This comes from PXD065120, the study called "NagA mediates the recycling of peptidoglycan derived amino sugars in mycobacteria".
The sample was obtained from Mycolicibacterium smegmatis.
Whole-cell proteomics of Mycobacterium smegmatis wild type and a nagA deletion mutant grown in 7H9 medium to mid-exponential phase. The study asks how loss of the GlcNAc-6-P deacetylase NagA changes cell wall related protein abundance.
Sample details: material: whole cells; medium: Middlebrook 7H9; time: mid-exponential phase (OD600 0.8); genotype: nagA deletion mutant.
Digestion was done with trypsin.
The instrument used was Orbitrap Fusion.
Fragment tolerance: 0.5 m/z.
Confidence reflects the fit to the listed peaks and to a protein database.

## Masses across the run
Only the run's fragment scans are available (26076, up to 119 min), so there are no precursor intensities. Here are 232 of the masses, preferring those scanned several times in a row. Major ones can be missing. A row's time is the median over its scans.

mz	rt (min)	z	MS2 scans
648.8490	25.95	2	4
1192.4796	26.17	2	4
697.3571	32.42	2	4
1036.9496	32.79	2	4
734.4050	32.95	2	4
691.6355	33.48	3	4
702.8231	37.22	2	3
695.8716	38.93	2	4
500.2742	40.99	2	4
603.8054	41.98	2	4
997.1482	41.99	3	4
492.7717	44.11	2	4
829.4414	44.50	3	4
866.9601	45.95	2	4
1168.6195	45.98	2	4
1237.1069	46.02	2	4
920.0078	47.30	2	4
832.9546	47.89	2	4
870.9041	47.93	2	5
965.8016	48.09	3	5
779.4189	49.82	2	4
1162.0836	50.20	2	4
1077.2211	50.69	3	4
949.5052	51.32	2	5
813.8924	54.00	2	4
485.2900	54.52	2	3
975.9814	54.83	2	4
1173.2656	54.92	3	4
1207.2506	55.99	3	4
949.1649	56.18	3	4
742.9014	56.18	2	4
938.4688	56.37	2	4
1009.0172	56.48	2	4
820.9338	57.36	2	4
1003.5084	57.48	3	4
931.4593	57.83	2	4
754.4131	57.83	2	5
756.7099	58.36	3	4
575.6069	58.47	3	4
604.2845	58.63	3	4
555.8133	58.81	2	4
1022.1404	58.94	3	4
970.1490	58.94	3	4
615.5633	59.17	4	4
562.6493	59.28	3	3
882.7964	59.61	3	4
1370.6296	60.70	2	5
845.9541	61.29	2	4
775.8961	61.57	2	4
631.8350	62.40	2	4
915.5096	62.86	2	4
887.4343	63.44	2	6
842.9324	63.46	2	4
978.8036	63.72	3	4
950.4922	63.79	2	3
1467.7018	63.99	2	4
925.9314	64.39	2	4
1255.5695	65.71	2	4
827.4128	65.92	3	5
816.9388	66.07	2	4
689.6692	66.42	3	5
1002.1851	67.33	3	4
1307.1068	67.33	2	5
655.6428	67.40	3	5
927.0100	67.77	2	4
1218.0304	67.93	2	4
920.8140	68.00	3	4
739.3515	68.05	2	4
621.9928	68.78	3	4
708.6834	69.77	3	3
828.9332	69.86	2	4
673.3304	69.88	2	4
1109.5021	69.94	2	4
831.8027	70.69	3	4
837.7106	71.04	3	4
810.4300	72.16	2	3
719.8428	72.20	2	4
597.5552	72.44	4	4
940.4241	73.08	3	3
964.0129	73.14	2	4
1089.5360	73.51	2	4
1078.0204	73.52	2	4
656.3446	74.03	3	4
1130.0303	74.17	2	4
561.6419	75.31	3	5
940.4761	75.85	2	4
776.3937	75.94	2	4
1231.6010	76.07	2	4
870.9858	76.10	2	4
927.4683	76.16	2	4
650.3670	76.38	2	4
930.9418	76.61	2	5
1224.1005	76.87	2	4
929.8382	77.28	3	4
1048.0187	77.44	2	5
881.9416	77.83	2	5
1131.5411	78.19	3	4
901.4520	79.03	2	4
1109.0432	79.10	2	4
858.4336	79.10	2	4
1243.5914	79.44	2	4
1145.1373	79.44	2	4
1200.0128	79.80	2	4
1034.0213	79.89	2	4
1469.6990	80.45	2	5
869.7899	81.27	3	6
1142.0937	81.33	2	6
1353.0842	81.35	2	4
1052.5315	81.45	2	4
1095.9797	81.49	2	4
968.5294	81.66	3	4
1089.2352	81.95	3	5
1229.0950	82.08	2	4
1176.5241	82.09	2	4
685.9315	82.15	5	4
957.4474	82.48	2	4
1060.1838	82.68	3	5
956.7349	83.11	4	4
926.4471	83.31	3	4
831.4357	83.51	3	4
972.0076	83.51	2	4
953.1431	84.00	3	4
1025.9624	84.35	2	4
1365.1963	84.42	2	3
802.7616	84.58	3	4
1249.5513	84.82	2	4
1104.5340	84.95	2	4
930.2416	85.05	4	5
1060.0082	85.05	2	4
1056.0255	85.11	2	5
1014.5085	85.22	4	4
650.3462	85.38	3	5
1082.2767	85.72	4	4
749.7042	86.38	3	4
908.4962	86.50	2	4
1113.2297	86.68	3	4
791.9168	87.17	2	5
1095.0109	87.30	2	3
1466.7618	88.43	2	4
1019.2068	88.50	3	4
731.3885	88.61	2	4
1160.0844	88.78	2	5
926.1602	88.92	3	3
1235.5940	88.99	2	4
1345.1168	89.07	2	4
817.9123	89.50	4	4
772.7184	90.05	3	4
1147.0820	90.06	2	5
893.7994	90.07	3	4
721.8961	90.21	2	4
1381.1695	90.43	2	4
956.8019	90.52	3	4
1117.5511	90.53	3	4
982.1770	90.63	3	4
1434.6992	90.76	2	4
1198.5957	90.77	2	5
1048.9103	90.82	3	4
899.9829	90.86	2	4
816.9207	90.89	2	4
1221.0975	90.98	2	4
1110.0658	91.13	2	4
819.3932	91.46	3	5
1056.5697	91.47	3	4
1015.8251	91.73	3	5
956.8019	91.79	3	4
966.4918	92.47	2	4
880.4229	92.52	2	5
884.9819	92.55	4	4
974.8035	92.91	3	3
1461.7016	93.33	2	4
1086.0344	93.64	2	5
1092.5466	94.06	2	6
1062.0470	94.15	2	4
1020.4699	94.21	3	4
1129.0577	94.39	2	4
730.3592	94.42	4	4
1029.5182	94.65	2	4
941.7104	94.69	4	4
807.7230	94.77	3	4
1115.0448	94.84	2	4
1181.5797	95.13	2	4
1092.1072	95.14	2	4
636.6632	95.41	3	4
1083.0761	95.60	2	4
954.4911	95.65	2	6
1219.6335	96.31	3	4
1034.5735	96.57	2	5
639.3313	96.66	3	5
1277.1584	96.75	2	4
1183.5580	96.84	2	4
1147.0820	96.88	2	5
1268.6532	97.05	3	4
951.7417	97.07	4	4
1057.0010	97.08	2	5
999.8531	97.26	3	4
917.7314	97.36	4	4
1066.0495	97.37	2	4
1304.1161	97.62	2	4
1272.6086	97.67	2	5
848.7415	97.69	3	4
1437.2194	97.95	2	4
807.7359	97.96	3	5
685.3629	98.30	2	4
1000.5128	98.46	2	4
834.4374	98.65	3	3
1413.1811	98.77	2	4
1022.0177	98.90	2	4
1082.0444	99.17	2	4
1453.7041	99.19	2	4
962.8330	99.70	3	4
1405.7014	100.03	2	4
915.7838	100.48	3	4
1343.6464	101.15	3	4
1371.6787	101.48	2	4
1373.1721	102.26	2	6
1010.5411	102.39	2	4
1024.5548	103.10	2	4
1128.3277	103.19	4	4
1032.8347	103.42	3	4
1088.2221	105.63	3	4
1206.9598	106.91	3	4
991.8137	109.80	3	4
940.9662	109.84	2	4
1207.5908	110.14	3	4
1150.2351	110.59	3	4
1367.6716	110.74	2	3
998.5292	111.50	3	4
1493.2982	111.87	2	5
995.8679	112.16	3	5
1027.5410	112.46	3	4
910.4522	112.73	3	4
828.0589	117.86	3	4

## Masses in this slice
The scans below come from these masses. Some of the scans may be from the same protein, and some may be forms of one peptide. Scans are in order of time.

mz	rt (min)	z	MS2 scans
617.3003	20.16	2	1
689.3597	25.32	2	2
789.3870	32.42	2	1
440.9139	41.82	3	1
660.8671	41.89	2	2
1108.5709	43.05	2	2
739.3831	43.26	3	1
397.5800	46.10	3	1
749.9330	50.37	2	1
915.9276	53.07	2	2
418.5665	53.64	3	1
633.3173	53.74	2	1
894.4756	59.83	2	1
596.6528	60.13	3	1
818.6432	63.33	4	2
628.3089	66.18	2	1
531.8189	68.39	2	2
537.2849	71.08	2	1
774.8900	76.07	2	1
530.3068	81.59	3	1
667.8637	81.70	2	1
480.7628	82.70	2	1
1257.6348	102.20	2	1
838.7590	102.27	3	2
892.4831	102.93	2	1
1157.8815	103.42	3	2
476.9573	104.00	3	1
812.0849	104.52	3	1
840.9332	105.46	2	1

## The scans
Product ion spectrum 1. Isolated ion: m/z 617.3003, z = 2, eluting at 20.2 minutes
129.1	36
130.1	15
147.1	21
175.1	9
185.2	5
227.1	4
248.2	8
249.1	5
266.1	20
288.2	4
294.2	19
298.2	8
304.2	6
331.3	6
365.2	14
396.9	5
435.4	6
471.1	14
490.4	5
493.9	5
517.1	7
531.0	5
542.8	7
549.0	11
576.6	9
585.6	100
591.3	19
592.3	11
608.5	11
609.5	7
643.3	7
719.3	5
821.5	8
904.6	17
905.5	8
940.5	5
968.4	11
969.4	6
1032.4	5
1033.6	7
Fragment ions:
129.1	y1-H2O
147.1	y1
266.1	b2
591.3	y5
294.2	y2
365.2	y3
968.4	y8
549.0	y9++
608.5	p-H2O++
248.2	b2-H2O
821.5	y7
643.3	b5
969.4	y8 M+1
940.5	b8
Best candidate: HKM(ox)TEPEAFK (confidence 99%)
Source protein: Transcriptional regulatory protein PdtaR (MSMEG_3246, A0QXB9)

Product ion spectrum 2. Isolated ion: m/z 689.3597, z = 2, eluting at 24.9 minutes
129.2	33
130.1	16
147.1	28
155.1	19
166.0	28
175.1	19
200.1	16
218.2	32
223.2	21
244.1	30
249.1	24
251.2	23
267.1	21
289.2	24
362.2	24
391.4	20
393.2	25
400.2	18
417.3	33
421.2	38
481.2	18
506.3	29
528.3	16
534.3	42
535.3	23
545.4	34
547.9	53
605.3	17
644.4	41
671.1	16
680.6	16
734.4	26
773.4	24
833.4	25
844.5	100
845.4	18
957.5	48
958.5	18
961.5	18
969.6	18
Fragment ions:
844.5	y8
547.9	y10++
957.5	y9
534.3	b5
644.4	y6
421.2	b4
545.4	y5
417.3	y4
129.2	y1-H2O
218.2	y2
506.3	a5
147.1	y1
734.4	b7
393.2	a4
833.4	b8
289.2	y3
773.4	y7
155.1	b2
845.4	y8 M+1
400.2	y4-NH3
958.5	y9 M+1
961.5	b9
605.3	b6
200.1	y2-H2O
528.3	y5-NH3
680.6	p-H2O++
Best candidate: GPEHLAEVQQAAK (confidence 99%)
Source protein: Phosphoglucomutase, alpha-D-glucose phosphate-specific (pgm, A0QUA6)

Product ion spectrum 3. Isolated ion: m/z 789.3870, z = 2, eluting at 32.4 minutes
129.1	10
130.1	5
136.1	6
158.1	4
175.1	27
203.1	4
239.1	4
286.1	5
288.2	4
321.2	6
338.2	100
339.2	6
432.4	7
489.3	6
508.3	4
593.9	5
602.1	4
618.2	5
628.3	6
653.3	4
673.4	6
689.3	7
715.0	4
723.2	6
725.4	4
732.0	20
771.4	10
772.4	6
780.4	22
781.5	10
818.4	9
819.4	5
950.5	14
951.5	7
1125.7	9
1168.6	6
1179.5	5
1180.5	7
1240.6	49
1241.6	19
Fragment ions:
338.2	y2
1240.6	b11
175.1	y1
780.4	p-H2O++
732.0	y12++
1241.6	b11 M+1
950.5	y8
1125.7	b10
951.5	y8 M+1
136.1	imm. Y
628.3	b5
321.2	y2-NH3
725.4	b6
653.3	y5
158.1	y1-NH3
Best candidate: DQNNRPVTLSDYR (confidence 99%)
Source protein: Alkyl hydroperoxide reductase E (MSMEG_4320, A0R0A7)

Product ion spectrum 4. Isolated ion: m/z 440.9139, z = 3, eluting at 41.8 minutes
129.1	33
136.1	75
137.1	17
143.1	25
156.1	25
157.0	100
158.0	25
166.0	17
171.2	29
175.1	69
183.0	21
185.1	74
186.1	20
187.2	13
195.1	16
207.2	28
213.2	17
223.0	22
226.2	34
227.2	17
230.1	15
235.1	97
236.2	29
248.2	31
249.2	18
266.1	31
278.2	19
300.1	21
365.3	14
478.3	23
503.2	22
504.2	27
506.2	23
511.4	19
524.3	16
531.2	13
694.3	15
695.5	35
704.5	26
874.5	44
Fragment ions:
157.0	y1-H2O
185.1	a2
175.1	y1
874.5	y8
504.2	b5
704.5	y6
506.2	y9++
300.1	b6-H2O++
213.2	b2
195.1	b2-H2O
Best candidate: VIPHGLTAELDR (confidence 99%)
Source protein: Phosphoribosylformylglycinamidine cyclo-ligase (purM, A0R4D8)

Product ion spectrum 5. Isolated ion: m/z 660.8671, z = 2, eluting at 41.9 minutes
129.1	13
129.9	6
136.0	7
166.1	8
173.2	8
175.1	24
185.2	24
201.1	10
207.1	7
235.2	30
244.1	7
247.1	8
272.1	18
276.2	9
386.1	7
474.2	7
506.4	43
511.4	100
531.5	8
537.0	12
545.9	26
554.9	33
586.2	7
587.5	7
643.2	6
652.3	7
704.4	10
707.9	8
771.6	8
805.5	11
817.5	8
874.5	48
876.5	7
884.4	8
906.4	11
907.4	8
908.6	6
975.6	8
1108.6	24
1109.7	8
The same neutral mass as scan 4, at another charge and at about the same time. Recurring here: that scan's y1, y6, y8 and y9++.
Fragment ions:
874.5	y8
506.4	y9++
554.9	y10++
545.9	y10-H2O++
175.1	y1
1108.6	y10
185.2	a2
272.1	y2-H2O
704.4	y6
1109.7	y10 M+1
817.5	y7
Best candidate: VIPHGLTAELDR (confidence 99%)
Source protein: Phosphoribosylformylglycinamidine cyclo-ligase (purM, A0R4D8)

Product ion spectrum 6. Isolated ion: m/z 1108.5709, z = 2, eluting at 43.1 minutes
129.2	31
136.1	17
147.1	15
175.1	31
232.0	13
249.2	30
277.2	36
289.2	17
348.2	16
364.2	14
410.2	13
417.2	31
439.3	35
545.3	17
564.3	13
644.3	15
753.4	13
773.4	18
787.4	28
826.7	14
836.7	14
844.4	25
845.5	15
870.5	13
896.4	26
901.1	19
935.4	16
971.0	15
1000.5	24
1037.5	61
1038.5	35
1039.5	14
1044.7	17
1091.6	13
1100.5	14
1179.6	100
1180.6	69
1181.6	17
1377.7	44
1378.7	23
Compared with scan 2, the neutral mass is about 838.42 Da heavier. The peaks in common include that scan's y1, y3, y4, y5, y6, y7 and y8.
Fragment ions:
1377.7	y13
277.2	b2
129.2	y1-H2O
417.2	y4
249.2	a2
896.4	b8
844.4	y8
1378.7	y13 M+1
773.4	y7
289.2	y3
545.3	y5
136.1	imm. Y
348.2	b3
845.5	y8 M+1
644.3	y6
147.1	y1
1100.5	p-NH3++
753.4	y14++
870.5	y16++
564.3	b5
Best candidate: IYAESFKGPEHLAEVQQAAK (confidence 99%)
Source protein: Phosphoglucomutase, alpha-D-glucose phosphate-specific (pgm, A0QUA6)

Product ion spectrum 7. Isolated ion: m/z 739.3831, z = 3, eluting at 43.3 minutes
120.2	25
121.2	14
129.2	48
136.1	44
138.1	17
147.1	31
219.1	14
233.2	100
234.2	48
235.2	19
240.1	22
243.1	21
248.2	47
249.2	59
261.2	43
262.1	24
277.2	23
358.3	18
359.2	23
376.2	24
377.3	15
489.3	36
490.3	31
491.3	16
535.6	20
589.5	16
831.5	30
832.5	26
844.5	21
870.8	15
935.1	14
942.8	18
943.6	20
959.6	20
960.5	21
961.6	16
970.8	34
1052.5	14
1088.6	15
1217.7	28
The same neutral mass as scan 6, in a different charge state and at about the same time. The peaks in common include scan 6's b2, y1, y8 and y16++.
Fragment ions:
249.2	a2
129.2	y1-H2O
136.1	imm. Y
970.8	y18++
147.1	y1
120.2	imm. F
277.2	b2
844.5	y8
870.8	y16++
935.1	y17++
Best candidate: IYAESFKGPEHLAEVQQAAK (confidence 90%)
Source protein: Phosphoglucomutase, alpha-D-glucose phosphate-specific (pgm, A0QUA6)

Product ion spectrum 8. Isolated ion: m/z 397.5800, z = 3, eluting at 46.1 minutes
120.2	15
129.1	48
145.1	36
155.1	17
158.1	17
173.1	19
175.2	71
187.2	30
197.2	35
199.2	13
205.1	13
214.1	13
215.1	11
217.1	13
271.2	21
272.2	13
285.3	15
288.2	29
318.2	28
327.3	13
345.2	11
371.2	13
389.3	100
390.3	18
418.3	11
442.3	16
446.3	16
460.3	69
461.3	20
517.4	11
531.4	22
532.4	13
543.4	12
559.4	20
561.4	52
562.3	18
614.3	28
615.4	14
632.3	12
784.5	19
Fragment ions:
389.3	y3 or b3
175.2	y1
460.3	y4
561.4	y5
288.2	y2
614.3	y6-H2O
271.2	y2-NH3 or b5-H2O++
559.4	b5
461.3	y4 M+1
784.5	b8-H2O or y8-H2O
562.3	y5 M+1
158.1	y1-NH3
442.3	y4-H2O
446.3	b4
120.2	imm. F
615.4	y6-H2O M+1
371.2	b3-H2O or y3-H2O
214.1	a2
543.4	y5-H2O
632.3	y6
418.3	a4
Best candidate: KIFGLATATIR (confidence 99%)
Source protein: MaoC-like dehydratase (MSMEI_6572, I7FVN2)

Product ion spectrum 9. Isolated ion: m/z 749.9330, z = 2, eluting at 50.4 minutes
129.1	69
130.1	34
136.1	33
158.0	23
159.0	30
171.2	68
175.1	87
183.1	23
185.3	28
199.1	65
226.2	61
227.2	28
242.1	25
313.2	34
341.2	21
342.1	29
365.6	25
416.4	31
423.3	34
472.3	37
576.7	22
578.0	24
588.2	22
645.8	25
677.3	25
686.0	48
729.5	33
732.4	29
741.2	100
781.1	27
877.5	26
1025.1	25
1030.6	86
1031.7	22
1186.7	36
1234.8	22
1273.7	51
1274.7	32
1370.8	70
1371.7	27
Fragment ions:
741.2	p-H2O++
175.1	y1
1030.6	y9
1370.8	y13
226.2	b2
1273.7	y12
686.0	y13++
472.3	y4 or y8++
1186.7	y11
313.2	b3
729.5	y6
1274.7	y12 M+1
342.1	a4
1371.7	y13 M+1
158.0	y1-NH3
1031.7	y9 M+1
Best candidate: KPSGVSTIQEALLR (confidence 99%)
Source protein: 2-nitropropane dioxygenase NPD (MSMEI_5753, I7G986)

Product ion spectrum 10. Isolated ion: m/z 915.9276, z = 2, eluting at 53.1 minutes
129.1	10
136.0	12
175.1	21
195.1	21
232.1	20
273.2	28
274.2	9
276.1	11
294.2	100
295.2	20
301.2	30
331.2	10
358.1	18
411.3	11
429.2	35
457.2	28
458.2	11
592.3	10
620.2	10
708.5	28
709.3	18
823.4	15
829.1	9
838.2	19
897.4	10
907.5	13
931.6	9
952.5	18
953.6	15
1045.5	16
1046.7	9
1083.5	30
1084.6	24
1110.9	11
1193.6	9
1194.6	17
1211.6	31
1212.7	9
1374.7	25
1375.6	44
Fragment ions:
294.2	b3
429.2	a4
1211.6	y10
1083.5	y9
457.2	b4
708.5	y6
1374.7	y11
1084.6	y9 M+1
175.1	y1
232.1	y2
838.2	y13++
952.5	y8
1194.6	y10-NH3
823.4	y7
136.0	imm. Y
276.1	b3-H2O
458.2	b4 M+1
592.3	a5
129.1	a2
620.2	b5
331.2	y3
829.1	y13-H2O++ or b14++
1212.7	y10 M+1
1193.6	y10-H2O
Best candidate: VGHYYQMEDTYLVGR (confidence 99%)
Source protein: MaoC-like dehydratase (MSMEI_6572, I7FVN2)

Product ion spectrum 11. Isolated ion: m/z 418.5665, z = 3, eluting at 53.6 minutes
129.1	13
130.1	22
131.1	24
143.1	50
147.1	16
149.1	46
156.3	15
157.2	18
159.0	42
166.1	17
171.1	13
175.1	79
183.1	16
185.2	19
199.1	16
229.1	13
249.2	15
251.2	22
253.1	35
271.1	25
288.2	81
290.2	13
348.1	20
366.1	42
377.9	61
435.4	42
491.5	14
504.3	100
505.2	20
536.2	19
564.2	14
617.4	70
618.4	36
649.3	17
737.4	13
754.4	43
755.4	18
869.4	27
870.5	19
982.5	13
Fragment ions:
504.3	y4
288.2	y2
175.1	y1
617.4	y5
377.9	y6++
754.4	y6
435.4	y7++
159.0	b2
366.1	y9+++
618.4	y5 M+1
253.1	y4++
869.4	y7
271.1	y2-NH3
131.1	a2
505.2	y4 M+1
870.5	y7 M+1
755.4	y6 M+1
157.2	y1-H2O
982.5	y8
737.4	y6-NH3
Best candidate: TGIIDHLSEIR (confidence 99%)
Source protein: Putative glutamate--cysteine ligase 2-1 (MSMEG_0836, A0QQQ2)

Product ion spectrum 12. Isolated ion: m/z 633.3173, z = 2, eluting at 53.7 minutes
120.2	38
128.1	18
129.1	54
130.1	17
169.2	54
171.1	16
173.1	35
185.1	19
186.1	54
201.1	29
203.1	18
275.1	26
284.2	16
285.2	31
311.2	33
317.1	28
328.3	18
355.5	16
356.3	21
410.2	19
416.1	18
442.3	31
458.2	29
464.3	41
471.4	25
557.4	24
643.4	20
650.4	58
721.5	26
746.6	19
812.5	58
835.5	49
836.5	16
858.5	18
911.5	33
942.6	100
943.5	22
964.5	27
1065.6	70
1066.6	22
Fragment ions:
1065.6	y9
650.4	y5
835.5	y7
464.3	y4
120.2	imm. F
173.1	a2
201.1	b2
317.1	y3
964.5	y8
721.5	y6
1066.6	y9 M+1
284.2	b3-H2O
836.5	y7 M+1
Best candidate: VTTENAWFAAR (confidence 99%)
Source protein: Phosphoglucomutase, alpha-D-glucose phosphate-specific (pgm, A0QUA6)

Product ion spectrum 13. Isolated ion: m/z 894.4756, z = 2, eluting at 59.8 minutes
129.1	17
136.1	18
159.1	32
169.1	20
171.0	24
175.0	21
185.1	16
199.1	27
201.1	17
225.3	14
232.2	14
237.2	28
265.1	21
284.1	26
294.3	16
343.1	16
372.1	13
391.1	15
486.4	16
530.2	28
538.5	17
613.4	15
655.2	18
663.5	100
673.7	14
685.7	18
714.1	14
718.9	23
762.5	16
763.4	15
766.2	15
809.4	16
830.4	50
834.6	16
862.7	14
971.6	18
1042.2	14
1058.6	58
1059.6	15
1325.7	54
Fragment ions:
663.5	y12++
1058.6	y9
1325.7	y12
237.2	a2
265.1	b2
175.0	y1
971.6	y8
486.4	y8++
762.5	y14++
834.6	y7
1059.6	y9 M+1
763.4	y6
613.4	b6-H2O
714.1	y13++
Best candidate: YTPTPAVSHAILTFNR (confidence 99%)
Source protein: Phosphoglucomutase, alpha-D-glucose phosphate-specific (pgm, A0QUA6)

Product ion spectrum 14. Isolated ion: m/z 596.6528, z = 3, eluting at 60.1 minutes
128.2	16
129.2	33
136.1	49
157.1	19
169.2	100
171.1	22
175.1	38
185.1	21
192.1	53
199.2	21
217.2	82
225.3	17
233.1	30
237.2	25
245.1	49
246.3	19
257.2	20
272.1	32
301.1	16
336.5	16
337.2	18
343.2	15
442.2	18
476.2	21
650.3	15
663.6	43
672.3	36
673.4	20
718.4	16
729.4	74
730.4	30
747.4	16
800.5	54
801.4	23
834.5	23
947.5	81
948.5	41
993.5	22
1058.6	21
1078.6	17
The same neutral mass as scan 13, at another charge and at about the same time. Recurring here: scan 13's y1, y7, y9 and y12++.
Fragment ions:
136.1	imm. Y
663.6	y12++
175.1	y1
237.2	a2
834.5	y7
1058.6	y9
157.1	y1-H2O
650.3	y5
Best candidate: YTPTPAVSHAILTFNR (confidence 90%)
Source protein: Phosphoglucomutase, alpha-D-glucose phosphate-specific (pgm, A0QUA6)

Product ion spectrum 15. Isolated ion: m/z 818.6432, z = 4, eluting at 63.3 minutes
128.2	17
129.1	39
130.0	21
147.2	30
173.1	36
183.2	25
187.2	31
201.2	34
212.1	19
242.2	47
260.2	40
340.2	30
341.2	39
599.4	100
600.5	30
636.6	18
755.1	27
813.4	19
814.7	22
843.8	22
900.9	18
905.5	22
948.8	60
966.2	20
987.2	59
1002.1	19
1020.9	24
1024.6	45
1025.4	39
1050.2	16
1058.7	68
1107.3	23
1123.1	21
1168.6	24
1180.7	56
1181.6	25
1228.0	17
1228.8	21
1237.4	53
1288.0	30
Fragment ions: -
Best candidate: none found

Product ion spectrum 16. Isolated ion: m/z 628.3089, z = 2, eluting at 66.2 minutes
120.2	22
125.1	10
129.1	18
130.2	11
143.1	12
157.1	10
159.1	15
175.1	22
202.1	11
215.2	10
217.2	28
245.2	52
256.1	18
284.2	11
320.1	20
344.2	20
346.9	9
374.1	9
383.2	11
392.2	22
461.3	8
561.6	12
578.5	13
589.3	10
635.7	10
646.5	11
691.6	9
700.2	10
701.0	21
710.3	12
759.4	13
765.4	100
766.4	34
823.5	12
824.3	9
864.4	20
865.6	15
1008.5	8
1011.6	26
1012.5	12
Fragment ions:
765.4	y6
245.2	b2
766.4	y6 M+1
217.2	a2
1011.6	y8
392.2	b3
175.1	y1
864.4	y7
1012.5	y8 M+1
383.2	y6++
157.1	y1-H2O
374.1	b3-H2O
Best candidate: FPFVPSNYER (confidence 90%)
Source protein: Glutamine-dependent NAD(+) synthetase (nadE, I7GDU2)

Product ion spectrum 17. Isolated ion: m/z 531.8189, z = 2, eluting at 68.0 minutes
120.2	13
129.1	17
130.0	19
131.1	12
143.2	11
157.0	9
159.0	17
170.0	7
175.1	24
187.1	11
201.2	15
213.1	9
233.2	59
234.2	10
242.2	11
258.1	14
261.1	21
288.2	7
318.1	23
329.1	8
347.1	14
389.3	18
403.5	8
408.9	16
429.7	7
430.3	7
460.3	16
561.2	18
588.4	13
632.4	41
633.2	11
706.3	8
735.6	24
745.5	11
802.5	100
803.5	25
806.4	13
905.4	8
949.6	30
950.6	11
Relative to scan 8, this peptide measures about 128.09 Da lighter. The peaks in common include scan 8's y1, y2, y4, y5 and y6. Moved by the same mass: that scan's b4 to 318.1 (b3 here).
Fragment ions:
802.5	y8
233.2	a2
632.4	y6
949.6	y9
803.5	y8 M+1
175.1	y1
318.1	b3
261.1	b2
389.3	y3
561.2	y5
460.3	y4
120.2	imm. F
745.5	y7
950.6	y9 M+1
633.2	y6 M+1
157.0	y1-H2O
288.2	y2
Best candidate: IFGLATATIR (confidence 99%)
Source protein: MaoC-like dehydratase (MSMEI_6572, I7FVN2)

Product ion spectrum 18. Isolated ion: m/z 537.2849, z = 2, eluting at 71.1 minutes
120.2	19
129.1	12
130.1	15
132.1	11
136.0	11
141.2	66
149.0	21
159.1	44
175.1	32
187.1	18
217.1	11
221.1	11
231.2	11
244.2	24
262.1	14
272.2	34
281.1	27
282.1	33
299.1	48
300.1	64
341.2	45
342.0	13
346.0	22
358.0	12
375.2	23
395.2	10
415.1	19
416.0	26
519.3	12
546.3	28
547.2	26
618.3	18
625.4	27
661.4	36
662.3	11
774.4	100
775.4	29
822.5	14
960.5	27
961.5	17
Fragment ions:
774.4	y6
300.1	b2
159.1	imm. W
661.4	y5
272.2	a2
282.1	b2-H2O
175.1	y1
775.4	y6 M+1
546.3	y4
960.5	y7
961.5	y7 M+1
662.3	y5 M+1
395.2	b3-H2O
Best candidate: IWLDEIER (confidence 99%)
Source protein: Glutamine-dependent NAD(+) synthetase (nadE, I7GDU2)

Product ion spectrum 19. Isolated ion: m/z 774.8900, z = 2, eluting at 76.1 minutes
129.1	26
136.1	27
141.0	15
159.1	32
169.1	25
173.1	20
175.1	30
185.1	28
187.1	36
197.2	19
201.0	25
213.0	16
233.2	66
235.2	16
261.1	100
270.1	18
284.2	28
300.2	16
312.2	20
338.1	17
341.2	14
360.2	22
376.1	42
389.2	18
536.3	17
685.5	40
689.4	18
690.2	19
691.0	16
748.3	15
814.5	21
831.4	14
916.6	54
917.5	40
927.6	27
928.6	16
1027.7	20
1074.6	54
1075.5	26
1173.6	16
Fragment ions:
261.1	b2
233.2	a2
916.6	y8
1074.6	y10
376.1	b3
917.5	y8 M+1
175.1	y1
1075.5	y10 M+1
270.1	y2-H2O
389.2	y3
536.3	y4
1173.6	y11
748.3	y6
Best candidate: M(ox)LDVGTPAPDFTLR (confidence 99%)
Source protein: Alkyl hydroperoxide reductase E (MSMEG_4320, A0R0A7)

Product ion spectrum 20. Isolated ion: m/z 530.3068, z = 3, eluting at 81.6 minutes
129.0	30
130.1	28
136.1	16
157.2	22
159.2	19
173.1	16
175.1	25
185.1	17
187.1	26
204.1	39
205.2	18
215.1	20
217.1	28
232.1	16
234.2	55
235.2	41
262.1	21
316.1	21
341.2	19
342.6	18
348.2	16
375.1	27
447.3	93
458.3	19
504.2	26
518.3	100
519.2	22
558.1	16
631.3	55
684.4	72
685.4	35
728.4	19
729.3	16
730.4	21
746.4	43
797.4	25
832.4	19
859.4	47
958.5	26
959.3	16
Fragment ions:
518.3	y6
447.3	y5
684.4	b14-H2O++
631.3	y7
859.4	b8
746.4	b7
204.1	y2
129.0	y1-H2O
187.1	y2-NH3
958.5	b9
519.2	y6 M+1
730.4	y8 or y15++
316.1	y3-NH3 or y7++
215.1	a2
728.4	b7-H2O
959.3	b9 M+1
Best candidate: ELPHVLGIVLAGGEGK (confidence 90%)
Source protein: Glucose-1-phosphate adenylyltransferase (glgC, A0R2E1)

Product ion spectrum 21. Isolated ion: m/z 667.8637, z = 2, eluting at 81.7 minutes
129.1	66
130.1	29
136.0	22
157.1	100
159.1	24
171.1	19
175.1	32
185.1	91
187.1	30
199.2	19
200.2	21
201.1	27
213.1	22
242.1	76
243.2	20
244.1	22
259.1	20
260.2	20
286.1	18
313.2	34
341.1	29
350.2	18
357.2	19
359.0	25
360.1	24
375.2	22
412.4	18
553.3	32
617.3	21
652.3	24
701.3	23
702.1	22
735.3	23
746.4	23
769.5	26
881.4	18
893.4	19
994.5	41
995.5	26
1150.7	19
Fragment ions:
157.1	a2
185.1	b2
242.1	b3
129.1	y1-H2O
994.5	y8
313.2	a4
341.1	b4
995.5	y8 M+1
746.4	y6
375.2	y3
617.3	y5
260.2	y2
893.4	y7
357.2	y3-H2O
1150.7	y10
Best candidate: ALGVTFEEIDIK (confidence 99%)
Source protein: Glutamine-dependent NAD(+) synthetase (nadE, I7GDU2)

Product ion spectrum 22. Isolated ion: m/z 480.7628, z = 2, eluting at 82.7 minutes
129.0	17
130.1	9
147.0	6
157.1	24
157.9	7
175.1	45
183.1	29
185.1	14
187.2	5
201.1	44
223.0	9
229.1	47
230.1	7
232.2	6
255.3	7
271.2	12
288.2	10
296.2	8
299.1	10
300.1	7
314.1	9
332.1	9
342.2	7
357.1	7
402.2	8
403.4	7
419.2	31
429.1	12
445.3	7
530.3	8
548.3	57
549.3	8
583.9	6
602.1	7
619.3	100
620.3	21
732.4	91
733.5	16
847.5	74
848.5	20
Fragment ions:
619.3	y5
732.4	y6
847.5	y7
548.3	y4
229.1	b2
175.1	y1
201.1	a2
419.2	y3
157.1	y1-H2O
620.3	y5 M+1
848.5	y7 M+1
733.5	y6 M+1
271.2	y2-NH3
288.2	y2
314.1	a3
402.2	y3-NH3
549.3	y4 M+1
530.3	y4-H2O
342.2	b3
Best candidate: LDLAEMLR (confidence 99%)
Source protein: Transcriptional regulatory protein PdtaR (MSMEG_3246, A0QXB9)

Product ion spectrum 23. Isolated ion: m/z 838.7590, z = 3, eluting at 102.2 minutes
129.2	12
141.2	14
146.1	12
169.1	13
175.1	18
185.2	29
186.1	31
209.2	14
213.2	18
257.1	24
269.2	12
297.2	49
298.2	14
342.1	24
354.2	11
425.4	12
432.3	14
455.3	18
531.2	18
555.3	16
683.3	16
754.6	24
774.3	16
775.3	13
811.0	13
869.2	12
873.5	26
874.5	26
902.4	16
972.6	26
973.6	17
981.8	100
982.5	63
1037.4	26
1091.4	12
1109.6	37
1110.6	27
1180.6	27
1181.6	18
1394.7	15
Fragment ions:
981.8	y17++
1109.6	y9
1110.6	y9 M+1
1180.6	y10
873.5	y7
972.6	y8
257.1	b3
754.6	y13++
1181.6	y10 M+1
213.2	b5++
175.1	y1
973.6	y8 M+1
774.3	y6
555.3	y9++
1394.7	y12
811.0	y14++
129.2	b2
425.4	b5
354.2	b4
Best candidate: AGQPAQPEDLIDVAHVVTAYYTR (confidence 99%)
Source protein: Phosphoglucomutase, alpha-D-glucose phosphate-specific (pgm, A0QUA6)

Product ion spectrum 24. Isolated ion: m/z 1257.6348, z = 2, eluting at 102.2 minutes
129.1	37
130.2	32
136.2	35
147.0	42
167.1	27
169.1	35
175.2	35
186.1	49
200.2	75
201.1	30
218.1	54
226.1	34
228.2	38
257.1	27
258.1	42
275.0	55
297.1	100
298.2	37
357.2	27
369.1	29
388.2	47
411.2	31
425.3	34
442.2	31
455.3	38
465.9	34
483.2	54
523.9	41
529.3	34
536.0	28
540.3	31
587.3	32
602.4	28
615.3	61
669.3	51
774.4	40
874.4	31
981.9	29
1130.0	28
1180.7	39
Same neutral mass as scan 23, in a different charge state and at about the same time. The peaks in common include scan 23's b2, b3, b5, y1, y6, y10 and y17++.
Fragment ions:
774.4	y6
1180.7	y10
129.1	b2
175.2	y1
136.2	imm. Y
425.3	b5
981.9	y17++
602.4	y4
1130.0	y20++
257.1	b3
Best candidate: AGQPAQPEDLIDVAHVVTAYYTR (confidence 90%)
Source protein: Phosphoglucomutase, alpha-D-glucose phosphate-specific (pgm, A0QUA6)

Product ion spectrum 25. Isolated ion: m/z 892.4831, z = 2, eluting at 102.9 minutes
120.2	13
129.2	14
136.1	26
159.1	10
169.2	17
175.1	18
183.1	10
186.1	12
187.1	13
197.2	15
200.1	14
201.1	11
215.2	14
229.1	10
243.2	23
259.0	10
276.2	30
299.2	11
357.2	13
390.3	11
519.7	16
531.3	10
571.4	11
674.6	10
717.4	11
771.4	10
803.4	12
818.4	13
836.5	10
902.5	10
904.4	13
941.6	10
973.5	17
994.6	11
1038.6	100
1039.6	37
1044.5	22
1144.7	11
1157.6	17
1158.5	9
Fragment ions:
1038.6	y10
1039.6	y10 M+1
243.2	b2
175.1	y1
519.7	y10++
215.2	a2
120.2	imm. F
571.4	y5
390.3	b3
941.6	y9
771.4	y14++
Best candidate: IEFQLDPPTGDIGLLR (confidence 90%)
Source protein: Glutamine-dependent NAD(+) synthetase (nadE, I7GDU2)

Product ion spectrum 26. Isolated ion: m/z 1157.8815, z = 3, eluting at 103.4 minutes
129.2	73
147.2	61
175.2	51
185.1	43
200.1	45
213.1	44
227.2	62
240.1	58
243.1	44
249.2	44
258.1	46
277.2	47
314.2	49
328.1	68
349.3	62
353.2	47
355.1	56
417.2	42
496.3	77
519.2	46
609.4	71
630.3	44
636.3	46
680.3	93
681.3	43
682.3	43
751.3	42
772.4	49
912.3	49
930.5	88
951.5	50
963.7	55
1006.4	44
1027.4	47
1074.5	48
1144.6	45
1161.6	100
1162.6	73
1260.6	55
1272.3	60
Fragment ions:
1161.6	y10
930.5	b8
496.3	y4
129.2	y1-H2O
1162.6	y10 M+1
609.4	y5
349.3	y3
147.2	y1
1260.6	y11
175.2	y3++
772.4	y6
1074.5	y9
277.2	b2
1027.4	b9
519.2	b4
249.2	a2
Best candidate: EFIEKPADPPGTPDDPEQTFVSMGNYIFTTK (confidence 90%)
Source protein: Glucose-1-phosphate adenylyltransferase (glgC, A0R2E1)

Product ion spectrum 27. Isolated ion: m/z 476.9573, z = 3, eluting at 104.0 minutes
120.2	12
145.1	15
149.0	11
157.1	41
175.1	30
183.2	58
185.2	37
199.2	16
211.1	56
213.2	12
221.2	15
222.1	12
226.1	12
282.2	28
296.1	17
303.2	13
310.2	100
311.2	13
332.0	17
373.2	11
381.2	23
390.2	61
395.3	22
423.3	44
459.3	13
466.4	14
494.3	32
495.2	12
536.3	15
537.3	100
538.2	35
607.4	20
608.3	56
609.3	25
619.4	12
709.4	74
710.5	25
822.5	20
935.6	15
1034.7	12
Fragment ions:
537.3	y4
709.4	y6
390.2	y3
608.3	y5
157.1	a2 or y1-H2O
185.2	b2
538.2	y4 M+1
494.3	b5
175.1	y1
282.2	b3
710.5	y6 M+1
609.3	y5 M+1
395.3	b4
607.4	b6
822.5	y7
935.6	y8
466.4	a5
303.2	y2
459.3	y8-H2O++
1034.7	y9
120.2	imm. F
495.2	b5 M+1
373.2	y3-NH3
Best candidate: IAPIVILTAFSQR (confidence 99%)
Source protein: Transcriptional regulatory protein PdtaR (MSMEG_3246, A0QXB9)

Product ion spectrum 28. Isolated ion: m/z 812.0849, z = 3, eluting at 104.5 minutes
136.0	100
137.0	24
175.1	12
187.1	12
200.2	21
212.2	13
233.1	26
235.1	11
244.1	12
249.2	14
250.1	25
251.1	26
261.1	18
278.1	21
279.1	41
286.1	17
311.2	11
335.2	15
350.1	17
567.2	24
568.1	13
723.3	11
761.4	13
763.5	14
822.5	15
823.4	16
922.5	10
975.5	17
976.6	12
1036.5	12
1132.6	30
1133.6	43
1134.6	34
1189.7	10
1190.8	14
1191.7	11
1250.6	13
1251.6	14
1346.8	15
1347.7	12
Fragment ions:
136.0	imm. Y
279.1	b2
1132.6	y10
251.1	a2
567.2	y10++
278.1	b4++
261.1	b2-H2O
975.5	a8
822.5	y7
175.1	y1
723.3	y6 or b6-H2O
1189.7	b10
Best candidate: YDYLDAYVADLPNVVNLHAIR (confidence 90%)
Source protein: Phosphoglucomutase, alpha-D-glucose phosphate-specific (pgm, A0QUA6)

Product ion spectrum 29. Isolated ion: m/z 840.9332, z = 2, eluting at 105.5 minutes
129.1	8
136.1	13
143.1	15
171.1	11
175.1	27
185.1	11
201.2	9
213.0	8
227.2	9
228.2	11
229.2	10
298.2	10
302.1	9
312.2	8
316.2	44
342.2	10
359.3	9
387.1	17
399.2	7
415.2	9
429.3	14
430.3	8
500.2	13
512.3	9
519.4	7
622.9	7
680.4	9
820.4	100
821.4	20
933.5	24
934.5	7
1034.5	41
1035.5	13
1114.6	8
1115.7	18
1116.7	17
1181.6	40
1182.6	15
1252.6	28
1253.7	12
Fragment ions:
820.4	y8
316.2	b3
1034.5	y10
1181.6	y11
1252.6	y12
175.1	a2 or y1
933.5	y9
821.4	y8 M+1
1182.6	y11 M+1
429.3	b4
1035.5	y10 M+1
500.2	b5
1253.7	y12 M+1
185.1	b2-H2O
298.2	b3-H2O
934.5	y9 M+1
519.4	y5
Best candidate: SDILAFTLPGFATGDR (confidence 99%)
Source protein: Glutamine-dependent NAD(+) synthetase (nadE, I7GDU2)

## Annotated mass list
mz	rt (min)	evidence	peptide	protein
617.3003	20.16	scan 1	HKM(ox)TEPEAFK	Transcriptional regulatory protein PdtaR (A0QXB9)
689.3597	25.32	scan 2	GPEHLAEVQQAAK	pgm
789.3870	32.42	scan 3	DQNNRPVTLSDYR	Alkyl hydroperoxide reductase E (A0R0A7)
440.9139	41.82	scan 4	VIPHGLTAELDR	purM
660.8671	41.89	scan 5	VIPHGLTAELDR	purM
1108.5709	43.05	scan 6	IYAESFKGPEHLAEVQQAAK	pgm
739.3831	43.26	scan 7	IYAESFKGPEHLAEVQQAAK	pgm
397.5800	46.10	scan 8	KIFGLATATIR	MaoC-like dehydratase (I7FVN2)
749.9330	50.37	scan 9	KPSGVSTIQEALLR	2-nitropropane dioxygenase NPD (I7G986)
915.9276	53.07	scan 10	VGHYYQMEDTYLVGR	MaoC-like dehydratase (I7FVN2)
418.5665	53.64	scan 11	TGIIDHLSEIR	MSMEG_0836
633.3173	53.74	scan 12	VTTENAWFAAR	pgm
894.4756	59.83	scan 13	YTPTPAVSHAILTFNR	pgm
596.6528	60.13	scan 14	YTPTPAVSHAILTFNR	pgm
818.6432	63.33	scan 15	unlabelled	-
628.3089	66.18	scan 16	FPFVPSNYER	nadE
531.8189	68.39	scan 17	IFGLATATIR	MaoC-like dehydratase (I7FVN2)
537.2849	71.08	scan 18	IWLDEIER	nadE
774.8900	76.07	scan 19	M(ox)LDVGTPAPDFTLR	Alkyl hydroperoxide reductase E (A0R0A7)
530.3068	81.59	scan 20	ELPHVLGIVLAGGEGK	glgC
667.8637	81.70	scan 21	ALGVTFEEIDIK	nadE
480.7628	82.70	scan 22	LDLAEMLR	Transcriptional regulatory protein PdtaR (A0QXB9)
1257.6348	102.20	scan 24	AGQPAQPEDLIDVAHVVTAYYTR	pgm
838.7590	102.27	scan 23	AGQPAQPEDLIDVAHVVTAYYTR	pgm
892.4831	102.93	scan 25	IEFQLDPPTGDIGLLR	nadE
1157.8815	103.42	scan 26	EFIEKPADPPGTPDDPEQTFVSMGNYIFTTK	glgC
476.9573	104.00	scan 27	IAPIVILTAFSQR	Transcriptional regulatory protein PdtaR (A0QXB9)
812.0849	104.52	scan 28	YDYLDAYVADLPNVVNLHAIR	pgm
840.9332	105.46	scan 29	SDILAFTLPGFATGDR	nadE

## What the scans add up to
- Scans 1, 22 and 27: 3 peptides of Transcriptional regulatory protein PdtaR (MSMEG_3246, A0QXB9). These scans cover residues 25-32, 83-95 and 164-173 of its 208 residues.
- Scans 2, 6, 7, 12, 13, 14, 23, 24 and 28: 6 peptides of Phosphoglucomutase, alpha-D-glucose phosphate-specific (pgm, A0QUA6). These scans cover residues 7-29, 117-132, 204-224, 497-507 and 517-536 of its 544 residues.
- Scans 3 and 19: 2 peptides of Alkyl hydroperoxide reductase E (MSMEG_4320, A0R0A7). These scans cover residues 1-27 of its 156 residues.
- Scans 8, 10 and 17: 3 peptides of MaoC-like dehydratase (MSMEI_6572, I7FVN2). These scans cover residues 14-28 and 330-340 of its 342 residues.
- Scans 16, 18, 21, 25 and 29: 5 peptides of Glutamine-dependent NAD(+) synthetase (nadE, I7GDU2). These scans cover residues 306-321, 326-335, 392-407, 418-429 and 668-675 of its 680 residues.
- Scans 20 and 26: 2 peptides of Glucose-1-phosphate adenylyltransferase (glgC, A0R2E1). These scans cover residues 3-18 and 176-206 of its 404 residues.